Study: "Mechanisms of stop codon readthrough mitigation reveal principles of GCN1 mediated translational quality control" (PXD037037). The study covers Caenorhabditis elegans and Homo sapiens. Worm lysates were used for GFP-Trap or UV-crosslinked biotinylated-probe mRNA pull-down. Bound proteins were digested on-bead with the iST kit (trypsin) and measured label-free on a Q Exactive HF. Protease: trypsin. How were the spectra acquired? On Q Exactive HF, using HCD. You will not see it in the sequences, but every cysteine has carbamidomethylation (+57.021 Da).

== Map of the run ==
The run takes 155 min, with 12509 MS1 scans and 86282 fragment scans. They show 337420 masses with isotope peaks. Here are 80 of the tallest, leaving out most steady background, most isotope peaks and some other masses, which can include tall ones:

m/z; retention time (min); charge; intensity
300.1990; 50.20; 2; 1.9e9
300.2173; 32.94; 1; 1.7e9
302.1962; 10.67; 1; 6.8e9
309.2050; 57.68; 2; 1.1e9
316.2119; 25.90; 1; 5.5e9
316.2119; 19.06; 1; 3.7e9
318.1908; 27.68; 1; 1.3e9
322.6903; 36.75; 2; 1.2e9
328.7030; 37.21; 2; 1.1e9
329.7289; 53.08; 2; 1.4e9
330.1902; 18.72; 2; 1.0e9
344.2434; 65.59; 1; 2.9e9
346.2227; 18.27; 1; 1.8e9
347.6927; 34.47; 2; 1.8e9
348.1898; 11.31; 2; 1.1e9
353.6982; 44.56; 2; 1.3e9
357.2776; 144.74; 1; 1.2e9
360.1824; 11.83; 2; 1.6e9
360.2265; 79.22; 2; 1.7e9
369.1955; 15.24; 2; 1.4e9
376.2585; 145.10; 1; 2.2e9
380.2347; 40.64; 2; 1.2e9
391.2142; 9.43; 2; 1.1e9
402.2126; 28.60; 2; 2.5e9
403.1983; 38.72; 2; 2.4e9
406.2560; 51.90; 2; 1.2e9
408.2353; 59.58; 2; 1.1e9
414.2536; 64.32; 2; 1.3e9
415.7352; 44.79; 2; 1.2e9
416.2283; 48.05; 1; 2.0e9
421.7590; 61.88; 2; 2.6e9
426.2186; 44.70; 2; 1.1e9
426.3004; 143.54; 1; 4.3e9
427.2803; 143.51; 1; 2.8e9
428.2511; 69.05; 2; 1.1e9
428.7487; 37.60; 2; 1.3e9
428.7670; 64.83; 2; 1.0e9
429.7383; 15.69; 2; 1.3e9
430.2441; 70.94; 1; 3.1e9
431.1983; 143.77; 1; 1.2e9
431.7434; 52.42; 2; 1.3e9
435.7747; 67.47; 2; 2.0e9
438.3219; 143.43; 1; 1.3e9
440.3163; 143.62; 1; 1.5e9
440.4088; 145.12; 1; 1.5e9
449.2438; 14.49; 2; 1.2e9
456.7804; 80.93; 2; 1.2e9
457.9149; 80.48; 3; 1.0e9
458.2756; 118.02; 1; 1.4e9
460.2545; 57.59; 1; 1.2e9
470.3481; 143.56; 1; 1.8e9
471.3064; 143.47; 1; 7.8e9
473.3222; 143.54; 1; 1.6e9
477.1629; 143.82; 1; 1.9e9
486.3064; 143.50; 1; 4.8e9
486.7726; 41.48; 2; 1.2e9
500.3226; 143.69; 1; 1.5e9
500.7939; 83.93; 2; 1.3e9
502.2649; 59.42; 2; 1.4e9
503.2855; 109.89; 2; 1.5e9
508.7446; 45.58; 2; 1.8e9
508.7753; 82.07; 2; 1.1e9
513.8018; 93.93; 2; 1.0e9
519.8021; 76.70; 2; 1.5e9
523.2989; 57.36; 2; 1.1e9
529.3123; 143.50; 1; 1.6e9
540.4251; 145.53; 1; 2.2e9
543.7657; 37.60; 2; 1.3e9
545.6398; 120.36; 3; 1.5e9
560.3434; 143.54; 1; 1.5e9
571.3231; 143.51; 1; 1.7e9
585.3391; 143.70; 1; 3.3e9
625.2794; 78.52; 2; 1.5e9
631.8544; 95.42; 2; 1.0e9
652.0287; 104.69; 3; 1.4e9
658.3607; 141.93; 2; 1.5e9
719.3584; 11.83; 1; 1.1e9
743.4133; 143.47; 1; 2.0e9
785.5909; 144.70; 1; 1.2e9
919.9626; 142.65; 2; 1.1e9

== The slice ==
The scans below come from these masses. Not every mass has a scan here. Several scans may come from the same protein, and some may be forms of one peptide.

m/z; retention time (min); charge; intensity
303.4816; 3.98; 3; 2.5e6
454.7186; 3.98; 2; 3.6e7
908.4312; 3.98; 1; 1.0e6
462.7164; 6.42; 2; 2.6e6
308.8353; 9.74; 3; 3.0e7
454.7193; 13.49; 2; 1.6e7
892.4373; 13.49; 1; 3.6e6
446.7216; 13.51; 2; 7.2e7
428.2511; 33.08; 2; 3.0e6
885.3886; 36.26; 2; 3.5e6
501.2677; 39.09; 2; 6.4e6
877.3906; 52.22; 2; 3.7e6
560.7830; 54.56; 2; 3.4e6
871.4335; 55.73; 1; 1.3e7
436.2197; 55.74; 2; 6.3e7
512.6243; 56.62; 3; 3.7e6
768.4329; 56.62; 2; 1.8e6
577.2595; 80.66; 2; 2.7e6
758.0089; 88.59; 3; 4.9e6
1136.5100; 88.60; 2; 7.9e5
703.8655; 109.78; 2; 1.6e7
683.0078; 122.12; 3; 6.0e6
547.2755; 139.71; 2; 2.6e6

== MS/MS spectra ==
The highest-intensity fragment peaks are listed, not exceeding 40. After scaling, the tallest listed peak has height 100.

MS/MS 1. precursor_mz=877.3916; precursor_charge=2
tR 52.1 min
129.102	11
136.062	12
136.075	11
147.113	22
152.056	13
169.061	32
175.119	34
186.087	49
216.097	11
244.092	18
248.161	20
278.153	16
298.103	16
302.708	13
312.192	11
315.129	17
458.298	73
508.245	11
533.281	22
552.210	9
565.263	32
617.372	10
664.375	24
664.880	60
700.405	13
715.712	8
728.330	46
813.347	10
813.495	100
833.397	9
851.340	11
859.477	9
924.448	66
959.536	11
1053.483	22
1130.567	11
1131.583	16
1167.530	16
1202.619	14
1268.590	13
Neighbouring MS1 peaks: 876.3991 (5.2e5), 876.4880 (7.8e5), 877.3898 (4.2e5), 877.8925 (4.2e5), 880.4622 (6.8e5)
Assignments:
y1-H2O: 129.102
imm Y: 136.075
y1: 147.113
b2-NH3: 169.061
b2: 186.087
y2: 278.153
b3-NH3: 298.103
b3: 315.129
y4: 508.245
y5: 565.263
y6: 728.330
y8: 924.448
y9: 1053.483
y10: 1167.530
y11: 1268.590
Candidate sequences:
- GQEGNTNEPVYGTEMK 99%
From: Insulin-degrading enzyme (CELE_F44E7.4, O16249)

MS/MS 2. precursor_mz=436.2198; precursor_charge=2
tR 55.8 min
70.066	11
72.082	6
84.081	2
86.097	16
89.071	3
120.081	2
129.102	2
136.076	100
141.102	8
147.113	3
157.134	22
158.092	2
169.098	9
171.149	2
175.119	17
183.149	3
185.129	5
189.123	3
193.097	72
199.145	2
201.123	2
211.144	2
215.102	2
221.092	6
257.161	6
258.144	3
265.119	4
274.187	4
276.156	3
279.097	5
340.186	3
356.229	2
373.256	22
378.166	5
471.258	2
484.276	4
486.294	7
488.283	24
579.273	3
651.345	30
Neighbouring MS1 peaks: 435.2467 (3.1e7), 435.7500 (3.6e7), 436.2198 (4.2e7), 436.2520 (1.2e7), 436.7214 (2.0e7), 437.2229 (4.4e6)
Assignments:
imm V: 72.082
imm Y: 136.076
y1-NH3: 158.092
VV-CO internal: 171.149
y1: 175.119
a2: 193.097
VV internal: 199.145
DV internal: 215.102
b2: 221.092
y2-NH3: 257.161
y2: 274.187
YD internal: 279.097
y3-NH3: 356.229
y3: 373.256
YDV internal: 378.166
y4-NH3: 471.258
y4: 488.283
y5: 651.345
Candidate sequences:
- GYYDVVR 99%
From: Uncharacterized protein K12H4.5 (K12H4.5, P34526)

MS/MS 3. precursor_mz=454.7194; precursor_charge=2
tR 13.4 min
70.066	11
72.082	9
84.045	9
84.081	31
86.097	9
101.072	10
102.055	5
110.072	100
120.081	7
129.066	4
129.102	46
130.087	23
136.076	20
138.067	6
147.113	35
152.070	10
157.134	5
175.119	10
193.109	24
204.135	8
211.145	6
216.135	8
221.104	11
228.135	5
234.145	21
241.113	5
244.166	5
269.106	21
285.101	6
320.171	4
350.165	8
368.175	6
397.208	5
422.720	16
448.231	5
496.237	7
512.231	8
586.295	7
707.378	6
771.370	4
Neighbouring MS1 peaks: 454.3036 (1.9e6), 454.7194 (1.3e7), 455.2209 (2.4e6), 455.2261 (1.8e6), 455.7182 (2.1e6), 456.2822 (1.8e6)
Assignments:
imm V: 72.082
imm Q-NH3: 84.045
imm K-NH3: 84.081
imm Q: 101.072
imm H: 110.072
y1-H2O: 129.102
y1-NH3: 130.087
imm Y: 136.076
y1: 147.113
y2-H2O: 216.135
b2-CH4SO: 221.104
VQ internal: 228.135
y2: 234.145
b2: 285.101
b3-CH4SO: 320.171
y3: 397.208
precursor-CH4SO²⁺: 422.720
b4-CH4SO: 448.231
b4: 512.231
y6-CH4SO: 707.378
y6: 771.370
Candidate sequences:
- HM[Oxidation]VQYSK 99%
From: RNAi-Induced Longevity (ril-1, O17694)

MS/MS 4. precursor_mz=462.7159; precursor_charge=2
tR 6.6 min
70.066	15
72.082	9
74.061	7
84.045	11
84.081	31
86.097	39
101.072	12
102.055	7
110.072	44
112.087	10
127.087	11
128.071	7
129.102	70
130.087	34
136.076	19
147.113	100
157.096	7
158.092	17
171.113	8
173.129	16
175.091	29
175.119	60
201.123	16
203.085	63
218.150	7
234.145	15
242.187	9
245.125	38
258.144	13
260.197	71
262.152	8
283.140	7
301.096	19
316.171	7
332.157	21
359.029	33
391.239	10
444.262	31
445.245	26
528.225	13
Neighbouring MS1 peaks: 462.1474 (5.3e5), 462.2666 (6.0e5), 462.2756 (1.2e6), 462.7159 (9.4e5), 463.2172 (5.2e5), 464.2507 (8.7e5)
Against scan 3, this peptide measures about 15.99 Da heavier. The peaks in common include scan 3's y1 and y2. Moved by the same mass: scan 3's b2 to 301.096, b4 to 528.225.
Assignments:
imm V: 72.082
imm Q-NH3: 84.045
imm K-NH3: 84.081
imm Q: 101.072
imm H: 110.072
y1-H2O: 129.102
y1-NH3: 130.087
imm Y: 136.076
y1: 147.113
y2: 234.145
b2: 301.096
b4: 528.225
Candidate sequences:
- HM[Dioxidation]VQYSK 90%
From: RNAi-Induced Longevity (ril-1, O17694)

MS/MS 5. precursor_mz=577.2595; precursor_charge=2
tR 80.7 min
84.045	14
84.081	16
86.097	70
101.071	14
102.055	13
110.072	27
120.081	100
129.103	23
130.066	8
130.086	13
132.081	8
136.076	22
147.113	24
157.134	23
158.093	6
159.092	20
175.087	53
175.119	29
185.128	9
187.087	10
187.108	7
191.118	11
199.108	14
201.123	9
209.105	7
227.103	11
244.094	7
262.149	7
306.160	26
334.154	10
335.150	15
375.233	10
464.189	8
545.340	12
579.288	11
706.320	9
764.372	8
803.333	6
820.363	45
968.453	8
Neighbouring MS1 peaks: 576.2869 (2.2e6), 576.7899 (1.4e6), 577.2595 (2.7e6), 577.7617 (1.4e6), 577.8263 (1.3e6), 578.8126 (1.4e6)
Assignments:
imm E-H2O: 84.045
imm L/I: 86.097
imm E: 102.055
imm F: 120.081
y1-NH3: 158.093
imm W: 159.092
y1: 175.119
NE internal: 244.094
a2: 306.160
b2: 334.154
y2: 335.150
y3: 464.189
y5: 706.320
y6-NH3: 803.333
y6: 820.363
Candidate sequences:
- FWNEIECR 99%
From: Insulin-degrading enzyme (CELE_F44E7.4, O16249)

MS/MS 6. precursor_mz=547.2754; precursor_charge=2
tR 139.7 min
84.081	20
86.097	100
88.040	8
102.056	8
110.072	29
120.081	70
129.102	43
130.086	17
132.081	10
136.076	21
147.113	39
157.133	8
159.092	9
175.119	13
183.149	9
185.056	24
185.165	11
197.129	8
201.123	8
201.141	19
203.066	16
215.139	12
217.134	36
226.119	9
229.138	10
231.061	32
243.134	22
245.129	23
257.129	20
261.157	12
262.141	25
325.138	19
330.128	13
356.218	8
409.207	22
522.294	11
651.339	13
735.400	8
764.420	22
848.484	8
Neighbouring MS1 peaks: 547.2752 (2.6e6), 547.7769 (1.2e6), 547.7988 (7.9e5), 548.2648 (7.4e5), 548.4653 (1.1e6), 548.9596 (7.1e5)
Assignments:
imm K-NH3: 84.081
imm L/I: 86.097
a1: 88.040
imm E: 102.056
imm F: 120.081
y1-H2O: 129.102
y1-NH3: 130.086
y1: 147.113
a2: 203.066
LE-CO internal: 215.139
b2: 231.061
LE internal: 243.134
y2: 262.141
b3: 330.128
LEL internal: 356.218
y3: 409.207
y4: 522.294
y5: 651.339
y6: 764.420
Candidate sequences:
- DDVLELFDK 99%
From: Insulin-degrading enzyme (CELE_F44E7.4, O16249)

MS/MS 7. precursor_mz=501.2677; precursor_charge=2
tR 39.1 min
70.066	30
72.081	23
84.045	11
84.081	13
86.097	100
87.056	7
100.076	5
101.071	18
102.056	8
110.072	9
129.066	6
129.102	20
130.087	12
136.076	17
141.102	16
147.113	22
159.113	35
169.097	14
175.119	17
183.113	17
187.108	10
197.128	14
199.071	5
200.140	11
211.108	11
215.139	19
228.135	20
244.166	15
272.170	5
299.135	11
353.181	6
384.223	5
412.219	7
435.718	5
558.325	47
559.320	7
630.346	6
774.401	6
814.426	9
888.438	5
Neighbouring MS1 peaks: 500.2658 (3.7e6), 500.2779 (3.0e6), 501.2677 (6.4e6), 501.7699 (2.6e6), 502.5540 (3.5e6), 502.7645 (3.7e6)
Assignments:
imm P: 70.066
imm K-NH3: 84.081
imm L/I: 86.097
imm N: 87.056
y1-H2O: 129.102
y1-NH3: 130.087
y1: 147.113
a2: 200.140
b2-NH3: 211.108
b2: 228.135
PSN internal: 299.135
PSNI internal: 412.219
y8-H2O²⁺: 435.718
y5: 558.325
y7: 774.401
y8: 888.438
Candidate sequences:
- LNTDPSNIK 99%
From: p-GlycoProtein related (pgp-8, G5EG03)

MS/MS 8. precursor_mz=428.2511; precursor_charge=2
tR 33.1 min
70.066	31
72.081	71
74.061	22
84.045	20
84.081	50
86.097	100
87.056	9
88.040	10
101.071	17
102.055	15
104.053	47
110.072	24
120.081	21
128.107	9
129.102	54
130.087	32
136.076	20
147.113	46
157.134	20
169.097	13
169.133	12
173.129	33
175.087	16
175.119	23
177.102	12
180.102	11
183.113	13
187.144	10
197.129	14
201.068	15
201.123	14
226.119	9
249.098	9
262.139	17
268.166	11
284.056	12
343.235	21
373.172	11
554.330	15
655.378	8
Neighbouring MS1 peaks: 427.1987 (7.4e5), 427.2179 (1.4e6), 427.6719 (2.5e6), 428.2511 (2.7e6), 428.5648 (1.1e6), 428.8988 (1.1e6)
Assignments:
imm P: 70.066
imm V: 72.081
imm T: 74.061
imm K-NH3: 84.081
imm N: 87.056
y1-H2O: 129.102
y1-NH3: 130.087
y1: 147.113
a2: 173.129
b2-H2O: 183.113
b2: 201.123
y3: 343.235
y5: 554.330
y6: 655.378
Candidate sequences:
- VTTPNPVK 99%
From: ANK_REP_REGION domain-containing protein (CELE_T07C4.3, A0A8S4SL88)

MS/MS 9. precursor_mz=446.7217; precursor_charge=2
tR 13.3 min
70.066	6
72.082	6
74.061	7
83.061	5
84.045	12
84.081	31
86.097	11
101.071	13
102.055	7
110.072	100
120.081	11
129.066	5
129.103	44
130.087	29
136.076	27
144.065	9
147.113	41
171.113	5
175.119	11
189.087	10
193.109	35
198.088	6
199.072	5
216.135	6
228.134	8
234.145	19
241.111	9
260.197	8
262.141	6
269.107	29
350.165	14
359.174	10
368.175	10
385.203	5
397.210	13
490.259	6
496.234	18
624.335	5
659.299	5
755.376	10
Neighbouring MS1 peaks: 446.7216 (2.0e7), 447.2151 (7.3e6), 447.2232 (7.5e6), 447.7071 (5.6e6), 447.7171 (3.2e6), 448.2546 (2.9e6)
Relative to scan 3, the neutral mass is about 16.00 Da lighter. The peaks in common include that scan's y1, y2 and y3. Moved by the same mass: that scan's b2 to 269.107, b4 to 496.234, y6 to 755.376.
Assignments:
imm V: 72.082
imm Q-NH3: 84.045
imm K-NH3: 84.081
imm Q: 101.071
imm H: 110.072
y1-H2O: 129.103
y1-NH3: 130.087
imm Y: 136.076
y1: 147.113
y2-H2O: 216.135
VQ internal: 228.134
y2: 234.145
a2: 241.111
b2: 269.107
b3-H2O: 350.165
MVQ internal: 359.174
b3: 368.175
y3: 397.210
b4: 496.234
y5: 624.335
b5: 659.299
y6: 755.376
Candidate sequences:
- HMVQYSK 99%
From: RNAi-Induced Longevity (ril-1, O17694)

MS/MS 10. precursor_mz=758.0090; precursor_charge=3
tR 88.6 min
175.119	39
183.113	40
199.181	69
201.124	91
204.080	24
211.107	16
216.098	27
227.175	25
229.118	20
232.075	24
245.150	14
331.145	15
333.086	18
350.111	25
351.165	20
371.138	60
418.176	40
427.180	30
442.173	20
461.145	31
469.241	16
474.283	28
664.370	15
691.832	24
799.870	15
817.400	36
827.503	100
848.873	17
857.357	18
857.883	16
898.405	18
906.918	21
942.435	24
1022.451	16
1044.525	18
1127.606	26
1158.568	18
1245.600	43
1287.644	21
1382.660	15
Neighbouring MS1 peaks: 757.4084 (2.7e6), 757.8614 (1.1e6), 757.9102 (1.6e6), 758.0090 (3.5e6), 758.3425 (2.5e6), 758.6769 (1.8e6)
Assignments:
y1: 175.119
a2: 201.124
CA-CO internal: 204.080
b2-H2O: 211.107
b2: 229.118
CA internal: 232.075
VCA internal: 331.145
b3-H2O: 371.138
b4-H2O: 442.173
y3: 474.283
y11²⁺: 691.832
y13²⁺: 799.870
y6: 817.400
y14-NH3²⁺: 848.873
y15-NH3²⁺: 898.405
y15²⁺: 906.918
y16²⁺: 942.435
y17²⁺: 1022.451
y8: 1044.525
y9: 1158.568
y10: 1245.600
y11: 1382.660
Candidate sequences:
- EVCAVDSEHSNNLNNDLWR 99%
From: Insulin-degrading enzyme (CELE_F44E7.4, O16249)

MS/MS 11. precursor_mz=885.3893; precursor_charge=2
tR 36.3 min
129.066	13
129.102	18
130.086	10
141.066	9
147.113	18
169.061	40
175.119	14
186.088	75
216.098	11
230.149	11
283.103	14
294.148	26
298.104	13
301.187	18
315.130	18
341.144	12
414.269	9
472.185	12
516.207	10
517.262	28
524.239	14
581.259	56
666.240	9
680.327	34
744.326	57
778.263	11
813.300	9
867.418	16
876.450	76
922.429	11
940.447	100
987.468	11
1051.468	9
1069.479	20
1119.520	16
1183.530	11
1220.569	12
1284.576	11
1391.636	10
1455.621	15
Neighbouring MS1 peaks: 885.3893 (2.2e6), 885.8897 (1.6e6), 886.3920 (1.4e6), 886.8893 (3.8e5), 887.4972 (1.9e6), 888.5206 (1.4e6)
Compared with scan 1, this peptide measures about 16.00 Da heavier. Shared peaks include that scan's b2, b3 and y1. Shifted by that mass: that scan's y2 to 294.148, y4 to 524.239, y5 to 581.259, y6 to 744.326, y8 to 940.447.
Assignments:
y1-H2O: 129.102
y1-NH3: 130.086
y1: 147.113
b2-NH3: 169.061
b2: 186.088
NT internal: 216.098
y2-CH4SO: 230.149
y2: 294.148
b3-NH3: 298.104
b3: 315.130
NEP internal: 341.144
y5-CH4SO: 517.262
y4: 524.239
y5: 581.259
y6-CH4SO: 680.327
y6: 744.326
b8-NH3: 813.300
y8-CH4SO: 876.450
y8-H2O: 922.429
y8: 940.447
y9-H2O: 1051.468
y9: 1069.479
y10: 1183.530
y11: 1284.576
y13-CH4SO: 1391.636
Candidate sequences:
- GQEGNTNEPVYGTEM[Oxidation]K 99%
From: Insulin-degrading enzyme (CELE_F44E7.4, O16249)

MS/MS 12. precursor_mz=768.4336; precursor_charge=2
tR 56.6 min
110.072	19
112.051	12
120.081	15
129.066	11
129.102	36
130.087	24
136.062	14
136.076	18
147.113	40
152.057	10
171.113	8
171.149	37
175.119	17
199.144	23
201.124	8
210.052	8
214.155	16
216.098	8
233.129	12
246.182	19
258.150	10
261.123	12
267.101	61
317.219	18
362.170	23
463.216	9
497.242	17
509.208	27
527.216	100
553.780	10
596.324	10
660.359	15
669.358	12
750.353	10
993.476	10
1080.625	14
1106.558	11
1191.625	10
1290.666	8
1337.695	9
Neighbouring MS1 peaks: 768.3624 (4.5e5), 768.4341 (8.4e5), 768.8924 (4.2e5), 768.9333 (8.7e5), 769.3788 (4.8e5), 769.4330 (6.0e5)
Assignments:
imm H: 110.072
y1-H2O: 129.102
y1-NH3: 130.087
y1: 147.113
AV internal: 171.113
a2: 171.149
b2: 199.144
y2: 246.182
y3: 317.219
b9²⁺: 497.242
b10²⁺: 553.780
y11-NH3²⁺: 596.324
y12-H2O²⁺: 660.359
y12²⁺: 669.358
b9: 993.476
y10: 1080.625
b10: 1106.558
y11-NH3: 1191.625
b12: 1290.666
y12: 1337.695
Candidate sequences:
- VVEQGTHNQLLAVK 99%
From: p-GlycoProtein related (pgp-8, G5EG03)

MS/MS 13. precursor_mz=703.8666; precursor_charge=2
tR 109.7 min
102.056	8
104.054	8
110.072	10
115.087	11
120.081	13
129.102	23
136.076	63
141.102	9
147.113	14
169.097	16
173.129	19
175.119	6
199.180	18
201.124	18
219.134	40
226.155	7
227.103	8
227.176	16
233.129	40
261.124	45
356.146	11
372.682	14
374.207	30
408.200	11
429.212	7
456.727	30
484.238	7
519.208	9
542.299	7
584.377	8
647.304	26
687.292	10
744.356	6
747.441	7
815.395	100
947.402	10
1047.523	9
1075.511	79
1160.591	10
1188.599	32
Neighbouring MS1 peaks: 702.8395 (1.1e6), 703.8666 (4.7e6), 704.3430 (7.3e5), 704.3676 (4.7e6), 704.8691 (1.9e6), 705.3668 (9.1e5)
Assignments:
imm E: 102.056
imm Y: 136.076
PA-CO internal: 141.102
PA internal: 169.097
LL-CO internal: 199.180
y2-H2O: 201.124
y2: 219.134
b2: 226.155
PE internal: 227.103
LL internal: 227.176
YP-CO internal: 233.129
YP internal: 261.124
PEE internal: 356.146
b6²⁺: 372.682
PYL internal: 374.207
b7²⁺: 408.200
YPAP internal: 429.212
b8²⁺: 456.727
b4: 484.238
PEEY internal: 519.208
PAPYL internal: 542.299
b5: 647.304
b6: 744.356
b7: 815.395
b9: 1075.511
a10: 1160.591
b10: 1188.599
Candidate sequences:
- KPEEYPAPYLLS 99%
From: Uncharacterized protein K12H4.5 (K12H4.5, P34526)

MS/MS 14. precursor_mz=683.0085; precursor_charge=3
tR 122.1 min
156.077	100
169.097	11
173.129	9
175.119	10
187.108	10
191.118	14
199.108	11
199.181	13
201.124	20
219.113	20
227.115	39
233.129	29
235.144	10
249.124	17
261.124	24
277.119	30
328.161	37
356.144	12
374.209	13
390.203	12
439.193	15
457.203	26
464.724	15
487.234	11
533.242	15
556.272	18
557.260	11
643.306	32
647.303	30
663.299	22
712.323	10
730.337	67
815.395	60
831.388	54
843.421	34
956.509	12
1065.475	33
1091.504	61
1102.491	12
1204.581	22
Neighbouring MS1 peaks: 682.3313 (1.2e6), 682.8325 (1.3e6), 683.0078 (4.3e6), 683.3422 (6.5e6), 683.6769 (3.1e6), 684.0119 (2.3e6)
Assignments:
y1: 156.077
PA internal: 169.097
LS-CO internal: 173.129
SV internal: 187.108
LS internal: 201.124
y2: 227.115
YP-CO internal: 233.129
YP internal: 261.124
y3: 328.161
PYL internal: 374.209
y4-H2O: 439.193
y4: 457.203
b8²⁺: 464.724
y5: 556.272
y6: 643.306
b5: 663.299
y7-H2O: 712.323
y7: 730.337
b7: 831.388
y8: 843.421
y9: 956.509
b9: 1091.504
b10: 1204.581
Candidate sequences:
- KP[Oxidation]EEYPAPYLLSSVETAH 25%
- KPEEYP[Oxidation]APYLLSSVETAH 25%
- KPEEYPAP[Oxidation]YLLSSVETAH 20%
From: Uncharacterized protein K12H4.5 (K12H4.5, P34526), if the peptide is right

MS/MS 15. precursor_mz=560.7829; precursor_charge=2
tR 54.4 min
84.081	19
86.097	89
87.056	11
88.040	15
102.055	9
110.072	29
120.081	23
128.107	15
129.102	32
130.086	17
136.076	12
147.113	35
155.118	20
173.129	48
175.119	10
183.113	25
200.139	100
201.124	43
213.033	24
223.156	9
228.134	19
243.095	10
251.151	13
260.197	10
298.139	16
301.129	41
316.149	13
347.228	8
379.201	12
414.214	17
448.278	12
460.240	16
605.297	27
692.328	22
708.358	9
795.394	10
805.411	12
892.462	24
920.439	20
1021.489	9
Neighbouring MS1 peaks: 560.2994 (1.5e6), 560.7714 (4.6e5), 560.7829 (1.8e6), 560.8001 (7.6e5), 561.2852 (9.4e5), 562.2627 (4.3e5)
Assignments:
imm K-NH3: 84.081
imm L/I: 86.097
imm D: 88.040
imm E: 102.055
y1-H2O: 129.102
y1-NH3: 130.086
y1: 147.113
a2: 173.129
b2-H2O: 183.113
b2: 201.124
b3-H2O: 298.139
b3: 316.149
y3: 379.201
y5: 605.297
y6: 692.328
y7: 805.411
y8: 920.439
y9: 1021.489
Candidate sequences:
- VTDISPETMK 99%
From: Insulin-degrading enzyme (CELE_F44E7.4, O16249)

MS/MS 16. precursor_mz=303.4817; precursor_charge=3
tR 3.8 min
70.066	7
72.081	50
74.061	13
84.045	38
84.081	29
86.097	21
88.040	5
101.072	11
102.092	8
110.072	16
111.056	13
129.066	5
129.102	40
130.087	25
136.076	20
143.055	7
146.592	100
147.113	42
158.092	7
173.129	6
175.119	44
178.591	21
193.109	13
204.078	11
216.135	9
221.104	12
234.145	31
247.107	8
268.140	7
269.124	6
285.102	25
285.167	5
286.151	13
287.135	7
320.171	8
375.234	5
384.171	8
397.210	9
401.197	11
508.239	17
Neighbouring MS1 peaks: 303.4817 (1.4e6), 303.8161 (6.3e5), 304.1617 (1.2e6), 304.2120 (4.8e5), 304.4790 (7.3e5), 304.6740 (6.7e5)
The same neutral mass as scan 3, at another charge, but 10 min earlier. The peaks in common include scan 3's b2, y1, y2 and y3.
Assignments:
imm V: 72.081
y1²⁺: 74.061
imm Q-NH3: 84.045
imm K-NH3: 84.081
imm Q: 101.072
imm H: 110.072
y1-H2O: 129.102
y1-NH3: 130.087
imm Y: 136.076
b2²⁺: 143.055
y1: 147.113
y2-H2O: 216.135
b2-CH4SO: 221.104
y2: 234.145
b2: 285.102
b3-CH4SO: 320.171
b3: 384.171
y3: 397.210
y4-NH3: 508.239
Candidate sequences:
- HM[Oxidation]VQYSK 99%
From: RNAi-Induced Longevity (ril-1, O17694)

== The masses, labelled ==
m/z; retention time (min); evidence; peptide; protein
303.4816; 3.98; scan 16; HM[Oxidation]VQYSK; ril-1
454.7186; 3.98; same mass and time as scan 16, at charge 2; HM[Oxidation]VQYSK; ril-1
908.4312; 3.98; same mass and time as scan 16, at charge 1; HM[Oxidation]VQYSK; ril-1
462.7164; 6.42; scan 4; HM[Dioxidation]VQYSK; ril-1
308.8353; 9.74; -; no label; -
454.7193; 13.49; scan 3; HM[Oxidation]VQYSK; ril-1
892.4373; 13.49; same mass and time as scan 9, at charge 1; HMVQYSK; ril-1
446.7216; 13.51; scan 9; HMVQYSK; ril-1
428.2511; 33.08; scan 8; VTTPNPVK; ANK_REP_REGION domain-containing protein (A0A8S4SL88)
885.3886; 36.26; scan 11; GQEGNTNEPVYGTEM[Oxidation]K; Insulin-degrading enzyme (O16249)
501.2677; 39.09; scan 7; LNTDPSNIK; pgp-8
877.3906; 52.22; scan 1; GQEGNTNEPVYGTEMK; Insulin-degrading enzyme (O16249)
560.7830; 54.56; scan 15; VTDISPETMK; Insulin-degrading enzyme (O16249)
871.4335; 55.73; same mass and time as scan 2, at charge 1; GYYDVVR; K12H4.5
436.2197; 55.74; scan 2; GYYDVVR; K12H4.5
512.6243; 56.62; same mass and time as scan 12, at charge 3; VVEQGTHNQLLAVK; pgp-8
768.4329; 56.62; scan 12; VVEQGTHNQLLAVK; pgp-8
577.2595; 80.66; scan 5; FWNEIECR; Insulin-degrading enzyme (O16249)
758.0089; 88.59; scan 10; EVCAVDSEHSNNLNNDLWR; Insulin-degrading enzyme (O16249)
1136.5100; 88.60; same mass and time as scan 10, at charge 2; EVCAVDSEHSNNLNNDLWR; Insulin-degrading enzyme (O16249)
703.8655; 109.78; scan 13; KPEEYPAPYLLS; K12H4.5
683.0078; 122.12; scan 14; KP[Oxidation]EEYPAPYLLSSVETAH (only a guess); K12H4.5, if the peptide is right
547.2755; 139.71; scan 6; DDVLELFDK; Insulin-degrading enzyme (O16249)

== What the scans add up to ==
- Scans 1, 5, 6, 10, 11 and 15: 5 peptides of Insulin-degrading enzyme (CELE_F44E7.4, O16249). These scans cover residues 203-221, 509-534, 949-956 and 976-984 of its 1067 residues.
- Scans 2 and 13: 2 peptides of Uncharacterized protein K12H4.5 (K12H4.5, P34526). These scans cover residues 63-69 and 80-91 of its 97 residues. Scan 14 may belong here too.
- Scans 7 and 12: 2 peptides of p-GlycoProtein related (pgp-8, G5EG03). These scans cover residues 786-794 and 1217-1230 of its 1243 residues.